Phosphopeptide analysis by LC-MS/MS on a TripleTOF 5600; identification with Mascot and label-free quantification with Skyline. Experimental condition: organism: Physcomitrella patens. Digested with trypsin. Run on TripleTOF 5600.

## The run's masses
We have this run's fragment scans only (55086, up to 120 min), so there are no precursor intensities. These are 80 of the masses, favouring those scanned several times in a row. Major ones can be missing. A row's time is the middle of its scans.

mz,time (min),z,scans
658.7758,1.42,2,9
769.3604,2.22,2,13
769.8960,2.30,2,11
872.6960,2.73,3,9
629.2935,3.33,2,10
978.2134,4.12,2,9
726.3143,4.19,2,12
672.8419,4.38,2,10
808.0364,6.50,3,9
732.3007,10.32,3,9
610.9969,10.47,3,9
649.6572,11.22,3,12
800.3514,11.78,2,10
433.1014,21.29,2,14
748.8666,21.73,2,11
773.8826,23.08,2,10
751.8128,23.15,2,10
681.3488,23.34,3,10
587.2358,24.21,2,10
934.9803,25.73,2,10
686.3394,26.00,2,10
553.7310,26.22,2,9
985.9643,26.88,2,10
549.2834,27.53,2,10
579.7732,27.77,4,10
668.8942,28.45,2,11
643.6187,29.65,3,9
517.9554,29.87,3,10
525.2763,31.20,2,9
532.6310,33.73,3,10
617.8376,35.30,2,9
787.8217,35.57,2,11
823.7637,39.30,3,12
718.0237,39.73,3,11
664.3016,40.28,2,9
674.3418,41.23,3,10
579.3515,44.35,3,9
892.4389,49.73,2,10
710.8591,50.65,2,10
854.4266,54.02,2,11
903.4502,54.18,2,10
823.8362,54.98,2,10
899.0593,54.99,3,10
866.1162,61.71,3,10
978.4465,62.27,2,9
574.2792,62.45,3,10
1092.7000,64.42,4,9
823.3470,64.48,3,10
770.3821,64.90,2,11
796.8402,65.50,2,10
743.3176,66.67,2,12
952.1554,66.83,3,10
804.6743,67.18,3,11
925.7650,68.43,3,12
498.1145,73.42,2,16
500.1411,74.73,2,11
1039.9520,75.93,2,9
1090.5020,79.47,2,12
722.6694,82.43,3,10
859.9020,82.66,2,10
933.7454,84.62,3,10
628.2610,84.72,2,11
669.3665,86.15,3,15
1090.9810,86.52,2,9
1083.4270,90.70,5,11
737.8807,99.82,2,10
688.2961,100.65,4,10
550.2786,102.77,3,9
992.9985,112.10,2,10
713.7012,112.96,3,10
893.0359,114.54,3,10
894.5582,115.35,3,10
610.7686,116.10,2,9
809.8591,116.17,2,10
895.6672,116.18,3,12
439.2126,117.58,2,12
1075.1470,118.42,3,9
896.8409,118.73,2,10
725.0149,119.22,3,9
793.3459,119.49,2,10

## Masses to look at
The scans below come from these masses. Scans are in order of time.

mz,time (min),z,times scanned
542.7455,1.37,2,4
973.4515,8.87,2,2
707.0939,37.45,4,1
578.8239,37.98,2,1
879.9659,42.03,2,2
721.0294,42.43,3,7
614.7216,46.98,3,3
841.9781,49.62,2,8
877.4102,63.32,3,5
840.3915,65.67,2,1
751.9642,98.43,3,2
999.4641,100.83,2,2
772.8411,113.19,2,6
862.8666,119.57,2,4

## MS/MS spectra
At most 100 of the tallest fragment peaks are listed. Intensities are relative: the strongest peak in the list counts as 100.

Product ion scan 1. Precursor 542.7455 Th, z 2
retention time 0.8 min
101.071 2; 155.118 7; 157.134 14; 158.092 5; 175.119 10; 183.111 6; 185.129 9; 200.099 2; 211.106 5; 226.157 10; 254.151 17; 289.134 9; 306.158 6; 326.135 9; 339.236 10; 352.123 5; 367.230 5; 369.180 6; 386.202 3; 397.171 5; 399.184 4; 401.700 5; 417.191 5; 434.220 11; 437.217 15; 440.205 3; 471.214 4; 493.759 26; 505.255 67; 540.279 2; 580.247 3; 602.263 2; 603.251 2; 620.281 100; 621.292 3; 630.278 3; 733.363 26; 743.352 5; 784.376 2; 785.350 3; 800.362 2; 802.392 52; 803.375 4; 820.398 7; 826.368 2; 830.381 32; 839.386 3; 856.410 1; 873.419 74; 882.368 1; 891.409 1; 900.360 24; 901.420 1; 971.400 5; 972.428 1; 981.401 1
Top hit: IAS(+79.97)IDAQMR - very high
What each peak is: 101.071 = Imm-Q; 157.134 = a2; 158.092 = y1-NH3; 175.119 = y1; 185.129 = b2; 254.151 = b3-H3PO4; 289.134 = y2-NH3; 306.158 = y2; 352.123 = b3; 367.230 = b4-H3PO4; 401.700 = y7-H3PO4++; 417.191 = y3-NH3; 434.220 = y3; 437.217 = y8-H3PO4++; 493.759 = parent-H3PO4++; 505.255 = y4; 580.247 = b5; 602.263 = y5-H2O; 603.251 = y5-NH3; 620.281 = y5; 733.363 = y6; 802.392 = y7-H3PO4; 873.419 = y8-H3PO4; 882.368 = y7-H2O; 900.360 = y7; 971.400 = y8

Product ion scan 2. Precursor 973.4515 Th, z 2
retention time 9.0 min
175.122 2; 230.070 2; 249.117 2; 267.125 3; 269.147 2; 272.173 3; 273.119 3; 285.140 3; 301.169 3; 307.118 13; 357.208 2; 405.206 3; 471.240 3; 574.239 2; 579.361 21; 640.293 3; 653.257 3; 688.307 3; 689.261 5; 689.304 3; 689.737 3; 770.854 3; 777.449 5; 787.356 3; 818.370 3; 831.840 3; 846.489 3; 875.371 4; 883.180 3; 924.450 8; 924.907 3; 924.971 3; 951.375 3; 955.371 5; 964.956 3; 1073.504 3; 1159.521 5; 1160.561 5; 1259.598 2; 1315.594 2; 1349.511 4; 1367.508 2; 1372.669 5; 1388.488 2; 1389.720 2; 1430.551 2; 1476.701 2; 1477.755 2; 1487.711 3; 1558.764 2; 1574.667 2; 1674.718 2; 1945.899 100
Top hit: VSNASDGGVSGAS(+79.97)PTPPLPR - moderate
What each peak is: 175.122 = y1; 272.173 = y2; 273.119 = int. SNA; 574.239 = b6; 579.361 = y5; 777.449 = y7; 787.356 = b9; 846.489 = y8-H3PO4; 924.450 = parent-H3PO4++; 964.956 = parent-NH3++; 1349.511 = b15-H2O; 1372.669 = y14; 1389.720 = y15-H3PO4; 1487.711 = y15; 1674.718 = b18; 1945.899 = parent

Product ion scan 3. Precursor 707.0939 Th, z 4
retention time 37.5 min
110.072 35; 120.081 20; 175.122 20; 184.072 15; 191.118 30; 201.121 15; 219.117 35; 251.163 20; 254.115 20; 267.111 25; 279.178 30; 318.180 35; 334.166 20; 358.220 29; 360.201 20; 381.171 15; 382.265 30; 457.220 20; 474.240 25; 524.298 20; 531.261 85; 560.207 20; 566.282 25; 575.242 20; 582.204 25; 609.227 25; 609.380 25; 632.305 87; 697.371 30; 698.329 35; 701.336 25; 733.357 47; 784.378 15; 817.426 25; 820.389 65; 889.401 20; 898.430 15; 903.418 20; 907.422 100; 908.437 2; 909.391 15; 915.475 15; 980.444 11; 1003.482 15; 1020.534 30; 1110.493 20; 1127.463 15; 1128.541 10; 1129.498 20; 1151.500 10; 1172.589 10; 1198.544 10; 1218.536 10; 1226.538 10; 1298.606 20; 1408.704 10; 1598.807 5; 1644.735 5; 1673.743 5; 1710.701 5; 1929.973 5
Top hit: AFVIHEAEDDLGKGGHELSSTTGNAGGR - high
What each peak is: 110.072 = Imm-H; 120.081 = Imm-F; 175.122 = y1; 191.118 = a2; 219.117 = b2; 318.180 = b3; 360.201 = y4; 457.220 = y5-NH3; 474.240 = y5; 531.261 = y6; 566.282 = y12-H2O++; 632.305 = y7; 697.371 = b6; 698.329 = b20+++; 733.357 = y8; 784.378 = y17-H2O++; 820.389 = y9; 889.401 = y10-H2O; 898.430 = y19-H2O++; 903.418 = b17++; 907.422 = y10; 1003.482 = b19++; 1129.498 = y23++

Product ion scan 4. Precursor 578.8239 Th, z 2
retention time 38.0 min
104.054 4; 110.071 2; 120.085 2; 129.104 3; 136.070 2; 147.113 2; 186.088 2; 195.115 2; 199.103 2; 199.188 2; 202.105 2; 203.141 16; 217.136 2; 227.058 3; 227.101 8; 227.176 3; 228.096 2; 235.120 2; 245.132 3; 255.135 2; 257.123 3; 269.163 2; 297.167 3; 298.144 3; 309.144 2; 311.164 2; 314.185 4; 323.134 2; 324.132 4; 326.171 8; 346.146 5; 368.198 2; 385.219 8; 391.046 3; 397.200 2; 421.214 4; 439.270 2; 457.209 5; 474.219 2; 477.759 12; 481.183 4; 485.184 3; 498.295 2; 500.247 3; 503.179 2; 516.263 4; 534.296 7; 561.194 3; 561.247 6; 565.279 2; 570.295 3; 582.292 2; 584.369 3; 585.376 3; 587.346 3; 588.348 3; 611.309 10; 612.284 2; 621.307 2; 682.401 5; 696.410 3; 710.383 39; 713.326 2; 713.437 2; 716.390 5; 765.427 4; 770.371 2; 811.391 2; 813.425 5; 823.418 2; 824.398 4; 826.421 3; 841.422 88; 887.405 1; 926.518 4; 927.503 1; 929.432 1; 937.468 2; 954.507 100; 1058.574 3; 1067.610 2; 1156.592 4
Top hit: KGQAPEVMIIA - very high
What each peak is: 104.054 = Imm-M; 186.088 = int. GQ; 203.141 = y2; 217.136 = int. MI-CO; 227.101 = int. PE; 227.176 = int. II; 245.132 = int. MI; 257.123 = int. GQA; 314.185 = b3; 326.171 = int. PEV; 368.198 = b4-NH3; 385.219 = b4; 421.214 = b8++; 457.209 = int. PEVM; 477.759 = b9++; 534.296 = b10++; 570.295 = int. PEVMI; 611.309 = b6; 710.383 = b7; 813.425 = a8; 823.418 = b8-H2O; 824.398 = b8-NH3; 841.422 = b8; 926.518 = a9; 937.468 = b9-NH3; 954.507 = b9; 1067.610 = b10

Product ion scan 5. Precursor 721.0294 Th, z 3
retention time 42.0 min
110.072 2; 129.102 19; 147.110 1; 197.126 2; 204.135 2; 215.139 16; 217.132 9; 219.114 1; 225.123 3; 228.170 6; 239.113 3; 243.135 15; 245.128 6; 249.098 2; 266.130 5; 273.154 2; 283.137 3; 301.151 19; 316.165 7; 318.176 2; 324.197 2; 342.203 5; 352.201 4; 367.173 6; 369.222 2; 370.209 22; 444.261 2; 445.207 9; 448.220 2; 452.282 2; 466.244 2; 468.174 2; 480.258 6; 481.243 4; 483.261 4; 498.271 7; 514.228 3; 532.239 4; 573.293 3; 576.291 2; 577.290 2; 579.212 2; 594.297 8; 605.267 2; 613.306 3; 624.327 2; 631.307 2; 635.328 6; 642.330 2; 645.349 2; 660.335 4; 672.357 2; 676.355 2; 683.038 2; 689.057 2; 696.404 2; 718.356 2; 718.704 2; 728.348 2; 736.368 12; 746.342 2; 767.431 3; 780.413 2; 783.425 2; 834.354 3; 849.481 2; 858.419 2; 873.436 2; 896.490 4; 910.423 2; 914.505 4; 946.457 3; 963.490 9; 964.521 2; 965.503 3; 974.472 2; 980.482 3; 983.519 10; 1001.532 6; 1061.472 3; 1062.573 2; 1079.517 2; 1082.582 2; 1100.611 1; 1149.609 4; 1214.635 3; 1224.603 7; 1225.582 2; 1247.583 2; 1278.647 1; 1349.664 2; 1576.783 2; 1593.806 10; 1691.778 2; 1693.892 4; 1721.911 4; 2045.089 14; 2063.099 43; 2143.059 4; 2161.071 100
Top hit: ELVKPFAESVNLTHQPS(+79.97)GK - very high
What each peak is: 110.072 = Imm-H; 129.102 = y1-H2O; 204.135 = y2; 215.139 = a2; 225.123 = b2-H2O; 243.135 = b2; 273.154 = y3-H3PO4; 301.151 = int. SVN; 316.165 = int. PFA; 324.197 = b3-H2O; 342.203 = b3; 352.201 = int. LTH; 367.173 = int. THQ; 370.209 = y4-H3PO4; 444.261 = int. KPFA; 445.207 = int. PFAE; 452.282 = b4-H2O; 466.244 = int. NLTH; 480.258 = int. LTHQ; 498.271 = y5-H3PO4; 532.239 = int. PFAES; 579.212 = y5-NH3; 631.307 = int. PFAESV; 635.328 = y6-H3PO4; 696.404 = b6-H2O; 736.368 = y7-H3PO4; 783.425 = b14++; 834.354 = y7; 896.490 = b8-H2O; 914.505 = b8; 963.490 = y9-H3PO4; 983.519 = b9-H2O; 1001.532 = b9; 1061.472 = y9; 1062.573 = y10-H3PO4; 1082.582 = b10-H2O; 1100.611 = b10; 1149.609 = y11-H3PO4; 1214.635 = b11; 1247.583 = y11; 1278.647 = y12-H3PO4; 1349.664 = y13-H3PO4; 1593.806 = y15-H3PO4; 1691.778 = y15; 1693.892 = b15; 1721.911 = y16-H3PO4; 2161.071 = parent

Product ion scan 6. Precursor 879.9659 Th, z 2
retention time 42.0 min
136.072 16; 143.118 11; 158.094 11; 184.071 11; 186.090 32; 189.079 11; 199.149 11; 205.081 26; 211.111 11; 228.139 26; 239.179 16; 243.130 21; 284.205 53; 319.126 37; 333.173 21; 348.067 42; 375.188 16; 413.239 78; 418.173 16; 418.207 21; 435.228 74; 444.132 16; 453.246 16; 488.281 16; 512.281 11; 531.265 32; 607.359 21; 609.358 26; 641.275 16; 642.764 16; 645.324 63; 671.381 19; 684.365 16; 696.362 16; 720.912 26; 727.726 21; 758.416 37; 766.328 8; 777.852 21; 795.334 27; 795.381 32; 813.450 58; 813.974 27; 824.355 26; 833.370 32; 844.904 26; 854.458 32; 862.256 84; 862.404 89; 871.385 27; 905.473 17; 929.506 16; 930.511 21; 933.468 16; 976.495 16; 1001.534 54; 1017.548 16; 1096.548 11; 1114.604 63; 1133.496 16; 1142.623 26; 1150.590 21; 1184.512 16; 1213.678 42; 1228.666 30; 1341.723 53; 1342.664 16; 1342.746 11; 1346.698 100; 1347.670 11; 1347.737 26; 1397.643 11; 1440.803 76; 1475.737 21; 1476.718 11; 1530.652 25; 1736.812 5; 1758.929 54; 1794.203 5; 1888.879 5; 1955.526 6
Top hit: GLIEPVSSAFINLVNAD - very high
What each peak is: 143.118 = a2; 205.081 = y2; 319.126 = y3; 413.239 = b4; 609.358 = b6; 645.324 = y6; 758.416 = y7; 854.458 = b9; 905.473 = y8; 976.495 = y9; 1001.534 = b10; 1114.604 = b11; 1150.590 = y11; 1228.666 = b12; 1341.723 = b13; 1346.698 = y13; 1440.803 = b14; 1475.737 = y14; 1758.929 = parent

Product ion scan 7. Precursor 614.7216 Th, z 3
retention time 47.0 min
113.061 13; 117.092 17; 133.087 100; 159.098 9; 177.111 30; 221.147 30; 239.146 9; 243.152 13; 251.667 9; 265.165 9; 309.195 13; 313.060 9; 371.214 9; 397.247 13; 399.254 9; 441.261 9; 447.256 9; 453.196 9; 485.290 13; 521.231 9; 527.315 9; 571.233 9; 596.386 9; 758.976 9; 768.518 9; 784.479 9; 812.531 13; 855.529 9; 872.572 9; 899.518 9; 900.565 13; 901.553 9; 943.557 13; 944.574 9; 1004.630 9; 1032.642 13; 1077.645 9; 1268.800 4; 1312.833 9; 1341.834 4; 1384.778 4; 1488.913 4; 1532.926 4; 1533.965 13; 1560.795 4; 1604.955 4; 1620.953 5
Top hit: no reliable match

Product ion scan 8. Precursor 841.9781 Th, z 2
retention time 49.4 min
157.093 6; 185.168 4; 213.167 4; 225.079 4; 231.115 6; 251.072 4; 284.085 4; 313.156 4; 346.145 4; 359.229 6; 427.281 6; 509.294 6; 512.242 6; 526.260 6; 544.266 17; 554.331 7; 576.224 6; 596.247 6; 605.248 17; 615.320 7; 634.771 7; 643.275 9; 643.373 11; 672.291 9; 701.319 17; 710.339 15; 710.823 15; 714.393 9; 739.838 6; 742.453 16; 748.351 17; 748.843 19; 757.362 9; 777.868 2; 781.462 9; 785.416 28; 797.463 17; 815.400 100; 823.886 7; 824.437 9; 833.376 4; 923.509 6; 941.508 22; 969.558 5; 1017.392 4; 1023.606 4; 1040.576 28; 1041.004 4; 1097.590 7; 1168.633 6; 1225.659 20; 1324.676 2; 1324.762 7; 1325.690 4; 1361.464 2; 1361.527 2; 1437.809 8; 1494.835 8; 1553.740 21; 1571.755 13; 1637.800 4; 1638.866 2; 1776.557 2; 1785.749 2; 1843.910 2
Top hit: VLMAEVAAGVVGAGVLGVA - very high
What each peak is: 185.168 = a2; 359.229 = y4; 526.260 = b5-H2O; 643.373 = y8; 714.393 = b7; 742.453 = y9; 785.416 = b8; 824.437 = b9-H2O; 923.509 = b10-H2O; 941.508 = b10; 969.558 = y12; 1040.576 = b11; 1097.590 = b12; 1168.633 = b13; 1225.659 = b14; 1437.809 = b16; 1494.835 = b17

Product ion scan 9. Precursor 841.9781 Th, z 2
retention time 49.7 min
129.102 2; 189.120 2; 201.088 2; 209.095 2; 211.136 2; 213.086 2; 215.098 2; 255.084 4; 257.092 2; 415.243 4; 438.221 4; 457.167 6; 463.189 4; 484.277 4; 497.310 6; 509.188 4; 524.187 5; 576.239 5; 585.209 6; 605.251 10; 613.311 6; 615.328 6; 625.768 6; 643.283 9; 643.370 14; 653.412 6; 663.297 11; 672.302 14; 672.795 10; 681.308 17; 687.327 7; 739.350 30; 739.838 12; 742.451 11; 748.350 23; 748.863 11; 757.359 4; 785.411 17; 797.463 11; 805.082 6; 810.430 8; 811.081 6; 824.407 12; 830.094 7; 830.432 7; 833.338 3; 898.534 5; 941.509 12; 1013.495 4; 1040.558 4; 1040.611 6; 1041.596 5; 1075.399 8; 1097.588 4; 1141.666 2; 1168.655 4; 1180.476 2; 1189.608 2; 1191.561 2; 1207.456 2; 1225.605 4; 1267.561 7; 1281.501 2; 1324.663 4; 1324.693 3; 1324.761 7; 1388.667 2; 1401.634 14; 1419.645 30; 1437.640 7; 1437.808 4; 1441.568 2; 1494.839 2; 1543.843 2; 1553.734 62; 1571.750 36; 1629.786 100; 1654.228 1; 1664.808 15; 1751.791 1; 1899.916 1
The same precursor as scan 8 and at about the same time. The peaks in common include that scan's b8, b10, b12, b13, b16, b17, y8 and y9.
Top hit: VLMAEVAAGVVGAGVLGVA - high
What each peak is: 189.120 = y2; 415.243 = b4; 643.370 = y8; 742.451 = y9; 785.411 = b8; 898.534 = y11; 941.509 = b10; 1040.611 = y13; 1097.588 = b12; 1168.655 = b13; 1437.808 = b16; 1494.839 = b17

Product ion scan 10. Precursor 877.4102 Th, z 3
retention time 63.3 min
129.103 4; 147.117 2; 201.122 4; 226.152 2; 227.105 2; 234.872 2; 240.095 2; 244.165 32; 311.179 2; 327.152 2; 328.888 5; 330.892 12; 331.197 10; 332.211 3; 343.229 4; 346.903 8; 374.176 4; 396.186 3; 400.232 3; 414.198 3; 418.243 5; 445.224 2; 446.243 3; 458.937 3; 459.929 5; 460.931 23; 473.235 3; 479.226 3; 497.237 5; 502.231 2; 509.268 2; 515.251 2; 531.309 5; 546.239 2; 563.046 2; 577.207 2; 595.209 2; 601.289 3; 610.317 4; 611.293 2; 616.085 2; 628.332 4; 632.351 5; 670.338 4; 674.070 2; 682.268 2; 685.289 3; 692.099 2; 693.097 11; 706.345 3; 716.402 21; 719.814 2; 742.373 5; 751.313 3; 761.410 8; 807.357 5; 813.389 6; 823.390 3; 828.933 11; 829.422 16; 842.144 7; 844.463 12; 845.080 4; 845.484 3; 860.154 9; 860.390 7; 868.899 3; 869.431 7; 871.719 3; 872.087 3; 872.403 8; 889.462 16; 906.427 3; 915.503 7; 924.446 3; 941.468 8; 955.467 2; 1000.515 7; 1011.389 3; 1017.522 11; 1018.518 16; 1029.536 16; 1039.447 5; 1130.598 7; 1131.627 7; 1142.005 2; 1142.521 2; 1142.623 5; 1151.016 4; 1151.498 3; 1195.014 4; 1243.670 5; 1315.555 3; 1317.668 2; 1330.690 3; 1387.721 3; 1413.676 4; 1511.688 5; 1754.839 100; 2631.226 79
Top hit: KTSFSHSSS(+79.97)PSTWLQQETSISPK - very low; or KT(+79.97)SFSHSSSPSTWLQQETSISPK - very low; or KTSFS(+79.97)HSSSPSTWLQQETSISPK - very low; or KTS(+79.97)FSHSSSPSTWLQQETSISPK - very low
Same sequence; the site is what is uncertain.
What each peak is (best match): 129.103 = y1-H2O; 244.165 = y2; 331.197 = y3; 446.243 = b4-H2O; 509.268 = y9++; 531.309 = y5; 632.351 = y6; 670.338 = b6-H2O; 761.410 = y7; 807.357 = b14++; 871.719 = parent-NH3+++; 889.462 = y8; 1011.389 = b9-H2O; 1017.522 = y9; 1130.598 = y10; 1142.005 = b20-NH3++

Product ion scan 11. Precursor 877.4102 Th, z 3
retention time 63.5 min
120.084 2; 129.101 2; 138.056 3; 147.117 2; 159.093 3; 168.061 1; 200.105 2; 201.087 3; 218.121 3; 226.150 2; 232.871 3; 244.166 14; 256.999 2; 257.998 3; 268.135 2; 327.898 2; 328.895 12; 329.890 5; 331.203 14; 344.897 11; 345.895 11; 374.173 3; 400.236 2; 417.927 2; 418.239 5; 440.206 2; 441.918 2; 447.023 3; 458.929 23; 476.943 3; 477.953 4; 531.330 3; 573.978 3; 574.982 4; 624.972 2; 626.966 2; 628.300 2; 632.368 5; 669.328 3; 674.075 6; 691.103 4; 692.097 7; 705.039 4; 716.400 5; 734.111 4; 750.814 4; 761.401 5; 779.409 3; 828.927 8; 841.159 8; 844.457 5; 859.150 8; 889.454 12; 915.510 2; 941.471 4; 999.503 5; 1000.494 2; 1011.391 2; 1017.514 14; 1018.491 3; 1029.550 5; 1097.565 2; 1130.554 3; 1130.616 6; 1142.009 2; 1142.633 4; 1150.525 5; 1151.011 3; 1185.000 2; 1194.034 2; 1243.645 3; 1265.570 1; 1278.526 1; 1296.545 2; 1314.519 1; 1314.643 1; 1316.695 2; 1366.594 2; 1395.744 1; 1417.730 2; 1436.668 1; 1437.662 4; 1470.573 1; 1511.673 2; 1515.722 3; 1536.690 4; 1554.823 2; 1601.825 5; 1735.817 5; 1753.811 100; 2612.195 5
Top hit: KTSFSHSSS(+79.97)PSTWLQQETSISPK - very low; or KTSFSHS(+79.97)SSPSTWLQQETSISPK - very low; or KTSFS(+79.97)HSSSPSTWLQQETSISPK - very low; or KT(+79.97)SFSHSSSPSTWLQQETSISPK - very low
Same sequence; the site is what is uncertain.
What each peak is (best match): 120.084 = Imm-F; 129.101 = y1-H2O; 159.093 = b3++; 244.166 = y2; 331.203 = y3; 632.368 = y6; 750.814 = b13++; 761.401 = y7; 889.454 = y8; 999.503 = y9-H2O; 1000.494 = y9-NH3; 1011.391 = b9-H2O; 1017.514 = y9; 1130.616 = y10; 1142.009 = b20-NH3++; 1150.525 = b20++; 1194.034 = b21++; 1296.545 = b12-H2O; 1314.519 = b12; 1316.695 = y11; 1417.730 = y12; 1515.722 = b14-H3PO4; 1601.825 = y14

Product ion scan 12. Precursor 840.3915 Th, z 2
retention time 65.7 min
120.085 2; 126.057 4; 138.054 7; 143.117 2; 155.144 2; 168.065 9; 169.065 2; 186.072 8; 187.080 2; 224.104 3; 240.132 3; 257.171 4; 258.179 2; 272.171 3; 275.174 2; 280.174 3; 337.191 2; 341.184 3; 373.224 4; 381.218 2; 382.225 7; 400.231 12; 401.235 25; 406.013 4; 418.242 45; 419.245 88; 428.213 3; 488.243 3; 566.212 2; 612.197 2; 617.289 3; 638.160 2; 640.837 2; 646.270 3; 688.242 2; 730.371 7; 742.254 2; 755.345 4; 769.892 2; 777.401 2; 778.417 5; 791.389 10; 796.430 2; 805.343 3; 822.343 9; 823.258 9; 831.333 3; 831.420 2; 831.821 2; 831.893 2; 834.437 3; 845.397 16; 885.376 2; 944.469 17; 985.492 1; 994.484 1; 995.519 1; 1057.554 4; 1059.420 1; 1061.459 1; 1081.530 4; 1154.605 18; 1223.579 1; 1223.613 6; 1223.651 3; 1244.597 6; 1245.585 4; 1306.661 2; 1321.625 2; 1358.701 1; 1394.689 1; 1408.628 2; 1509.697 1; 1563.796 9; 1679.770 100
Top hit: AVSTS(+79.97)PIVDLEDTPR - high
What each peak is: 143.117 = a2; 240.132 = b3-H2O; 272.171 = y2; 341.184 = b4-H2O; 373.224 = y3; 428.213 = b5-H3PO4; 488.243 = y4; 617.289 = y5; 730.371 = y6; 755.345 = y13++; 831.893 = parent-NH3++; 845.397 = y7; 944.469 = y8; 1057.554 = y9; 1154.605 = y10; 1223.613 = y11-H3PO4; 1321.625 = y11; 1408.628 = b13; 1509.697 = y13

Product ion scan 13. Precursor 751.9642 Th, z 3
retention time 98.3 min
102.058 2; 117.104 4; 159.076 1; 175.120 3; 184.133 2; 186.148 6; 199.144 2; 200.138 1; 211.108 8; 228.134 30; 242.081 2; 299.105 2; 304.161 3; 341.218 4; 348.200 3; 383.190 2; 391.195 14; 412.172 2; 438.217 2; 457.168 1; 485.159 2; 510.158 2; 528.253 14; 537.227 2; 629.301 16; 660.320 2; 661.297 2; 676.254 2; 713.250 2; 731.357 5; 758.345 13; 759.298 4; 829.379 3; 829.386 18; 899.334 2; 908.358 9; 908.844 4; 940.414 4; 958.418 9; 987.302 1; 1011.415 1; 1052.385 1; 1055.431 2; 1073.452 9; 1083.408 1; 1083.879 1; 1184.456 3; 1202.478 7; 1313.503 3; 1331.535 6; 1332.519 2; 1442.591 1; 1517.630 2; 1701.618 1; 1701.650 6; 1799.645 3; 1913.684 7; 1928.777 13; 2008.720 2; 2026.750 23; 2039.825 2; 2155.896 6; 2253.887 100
Top hit: VQLNS(+79.97)DGEEEDEAETHSER - very high
What each peak is: 175.120 = y1; 200.138 = a2; 211.108 = b2-NH3; 228.134 = b2; 304.161 = y2; 341.218 = b3; 391.195 = y3; 510.158 = int. LNS(+79.97)D; 528.253 = y4; 537.227 = y9++; 629.301 = y5; 676.254 = y17+++; 758.345 = y6; 759.298 = y13++; 829.379 = y7; 908.358 = y16-H3PO4++; 940.414 = y8-H2O; 958.418 = y8; 1052.385 = b9; 1055.431 = y9-H2O; 1073.452 = y9; 1202.478 = y10; 1313.503 = y11-H2O; 1331.535 = y11; 1442.591 = y12-H2O; 1701.650 = y15-H3PO4; 1799.645 = y15; 1913.684 = y16; 1928.777 = y17-H3PO4; 2008.720 = y17-H2O; 2026.750 = y17; 2253.887 = parent

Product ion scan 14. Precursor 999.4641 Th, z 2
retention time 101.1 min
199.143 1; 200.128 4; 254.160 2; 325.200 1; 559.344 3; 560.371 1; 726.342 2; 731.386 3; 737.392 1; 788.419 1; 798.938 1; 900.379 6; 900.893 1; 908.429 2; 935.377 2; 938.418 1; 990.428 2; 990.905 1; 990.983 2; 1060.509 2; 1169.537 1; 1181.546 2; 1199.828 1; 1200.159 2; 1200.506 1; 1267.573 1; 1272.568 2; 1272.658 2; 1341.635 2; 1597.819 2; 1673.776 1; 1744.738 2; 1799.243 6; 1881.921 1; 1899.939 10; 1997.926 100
Top hit: RPAPPPDAEEPDS(+79.97)PTTIK - high
What each peak is: 254.160 = b2; 325.200 = b3; 559.344 = y5; 726.342 = y6; 731.386 = b7; 938.418 = y8; 1060.509 = b10; 1272.568 = b12; 1744.738 = y16; 1997.926 = parent

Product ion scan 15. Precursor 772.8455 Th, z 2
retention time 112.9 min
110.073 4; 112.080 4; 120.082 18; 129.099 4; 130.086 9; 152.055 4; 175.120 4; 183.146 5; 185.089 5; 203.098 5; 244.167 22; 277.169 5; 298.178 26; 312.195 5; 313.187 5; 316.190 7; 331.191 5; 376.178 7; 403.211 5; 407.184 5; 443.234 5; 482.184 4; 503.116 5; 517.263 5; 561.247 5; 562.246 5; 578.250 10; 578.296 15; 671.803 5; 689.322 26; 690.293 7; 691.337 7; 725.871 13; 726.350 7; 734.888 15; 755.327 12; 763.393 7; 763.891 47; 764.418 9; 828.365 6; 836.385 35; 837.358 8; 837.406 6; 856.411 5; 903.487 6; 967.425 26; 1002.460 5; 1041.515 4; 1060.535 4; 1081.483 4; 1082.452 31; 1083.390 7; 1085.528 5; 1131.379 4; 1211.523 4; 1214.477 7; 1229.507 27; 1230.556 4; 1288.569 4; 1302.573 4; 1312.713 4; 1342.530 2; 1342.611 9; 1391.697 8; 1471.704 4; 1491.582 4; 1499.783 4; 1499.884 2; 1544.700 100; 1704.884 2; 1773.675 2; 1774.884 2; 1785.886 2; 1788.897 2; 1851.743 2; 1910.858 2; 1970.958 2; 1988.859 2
Top hit: TTLFDMFGDDASPK - high
What each peak is: 120.082 = Imm-F; 130.086 = y1-NH3; 185.089 = b2-H2O; 244.167 = y2; 298.178 = b3-H2O; 313.187 = y3-H2O; 316.190 = b3; 517.263 = y5; 578.296 = b5; 671.803 = y12++; 689.322 = y7; 836.385 = y8; 856.411 = b7; 967.425 = y9; 1082.452 = y10; 1211.523 = y11-H2O; 1229.507 = y11; 1342.611 = y12; 1544.700 = parent

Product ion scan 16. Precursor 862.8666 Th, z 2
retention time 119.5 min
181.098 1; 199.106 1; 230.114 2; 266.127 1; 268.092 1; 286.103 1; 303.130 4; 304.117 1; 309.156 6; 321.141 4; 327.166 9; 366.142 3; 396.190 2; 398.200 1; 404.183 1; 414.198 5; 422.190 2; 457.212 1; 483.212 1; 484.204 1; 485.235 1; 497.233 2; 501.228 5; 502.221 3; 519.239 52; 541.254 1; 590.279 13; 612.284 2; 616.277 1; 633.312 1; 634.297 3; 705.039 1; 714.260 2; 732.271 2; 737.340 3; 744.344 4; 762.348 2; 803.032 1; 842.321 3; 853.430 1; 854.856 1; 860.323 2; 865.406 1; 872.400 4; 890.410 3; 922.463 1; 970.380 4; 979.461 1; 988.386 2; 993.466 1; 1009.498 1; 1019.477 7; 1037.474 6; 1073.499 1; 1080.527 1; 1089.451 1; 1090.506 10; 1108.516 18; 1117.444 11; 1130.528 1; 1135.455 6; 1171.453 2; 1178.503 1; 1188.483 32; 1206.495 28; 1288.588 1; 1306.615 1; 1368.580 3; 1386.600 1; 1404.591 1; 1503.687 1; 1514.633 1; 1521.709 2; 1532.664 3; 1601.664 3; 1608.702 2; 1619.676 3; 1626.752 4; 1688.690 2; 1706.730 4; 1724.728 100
Top hit: EGS(+79.97)QLHQQFAPTQSS - very high
What each peak is: 181.098 = int. PT-H2O; 199.106 = int. PT; 230.114 = int. TQ; 266.127 = int. HQ; 303.130 = y3-H2O; 304.117 = y3-NH3; 309.156 = int. PTQ-H2O; 321.141 = y3; 327.166 = int. PTQ; 404.183 = y4-H2O; 414.198 = int. PTQS; 422.190 = y4; 497.233 = b5-H3PO4; 501.228 = y5-H2O; 502.221 = y5-NH3; 519.239 = y5; 541.254 = int. HQQF; 590.279 = y6; 634.297 = b6-H3PO4; 714.260 = b6-H2O; 732.271 = b6; 737.340 = y7; 762.348 = b7-H3PO4; 842.321 = b7-H2O; 860.323 = b7; 865.406 = y8; 890.410 = b8-H3PO4; 970.380 = b8-H2O; 988.386 = b8; 993.466 = y9; 1037.474 = b9-H3PO4; 1108.516 = b10-H3PO4; 1117.444 = b9-H2O; 1130.528 = y10; 1135.455 = b9; 1178.503 = a10; 1188.483 = b10-H2O; 1206.495 = b10; 1306.615 = b12-H3PO4; 1386.600 = b12-H2O; 1404.591 = b12; 1514.633 = b13-H2O; 1521.709 = b14-H3PO4; 1532.664 = b13; 1601.664 = b14-H2O; 1619.676 = b14; 1724.728 = parent

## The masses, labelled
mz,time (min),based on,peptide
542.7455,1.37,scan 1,IAS(+79.97)IDAQMR
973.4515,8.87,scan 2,VSNASDGGVSGAS(+79.97)PTPPLPR (uncertain)
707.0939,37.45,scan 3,AFVIHEAEDDLGKGGHELSSTTGNAGGR
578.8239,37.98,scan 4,KGQAPEVMIIA
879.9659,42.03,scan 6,GLIEPVSSAFINLVNAD
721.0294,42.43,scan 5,ELVKPFAESVNLTHQPS(+79.97)GK
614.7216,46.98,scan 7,not assigned
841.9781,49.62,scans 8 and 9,VLMAEVAAGVVGAGVLGVA
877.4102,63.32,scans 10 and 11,KTSFSHSSS(+79.97)PSTWLQQETSISPK (only a guess)
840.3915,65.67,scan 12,AVSTS(+79.97)PIVDLEDTPR
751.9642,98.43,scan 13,VQLNS(+79.97)DGEEEDEAETHSER
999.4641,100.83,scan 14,RPAPPPDAEEPDS(+79.97)PTTIK
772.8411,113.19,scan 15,TTLFDMFGDDASPK
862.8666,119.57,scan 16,EGS(+79.97)QLHQQFAPTQSS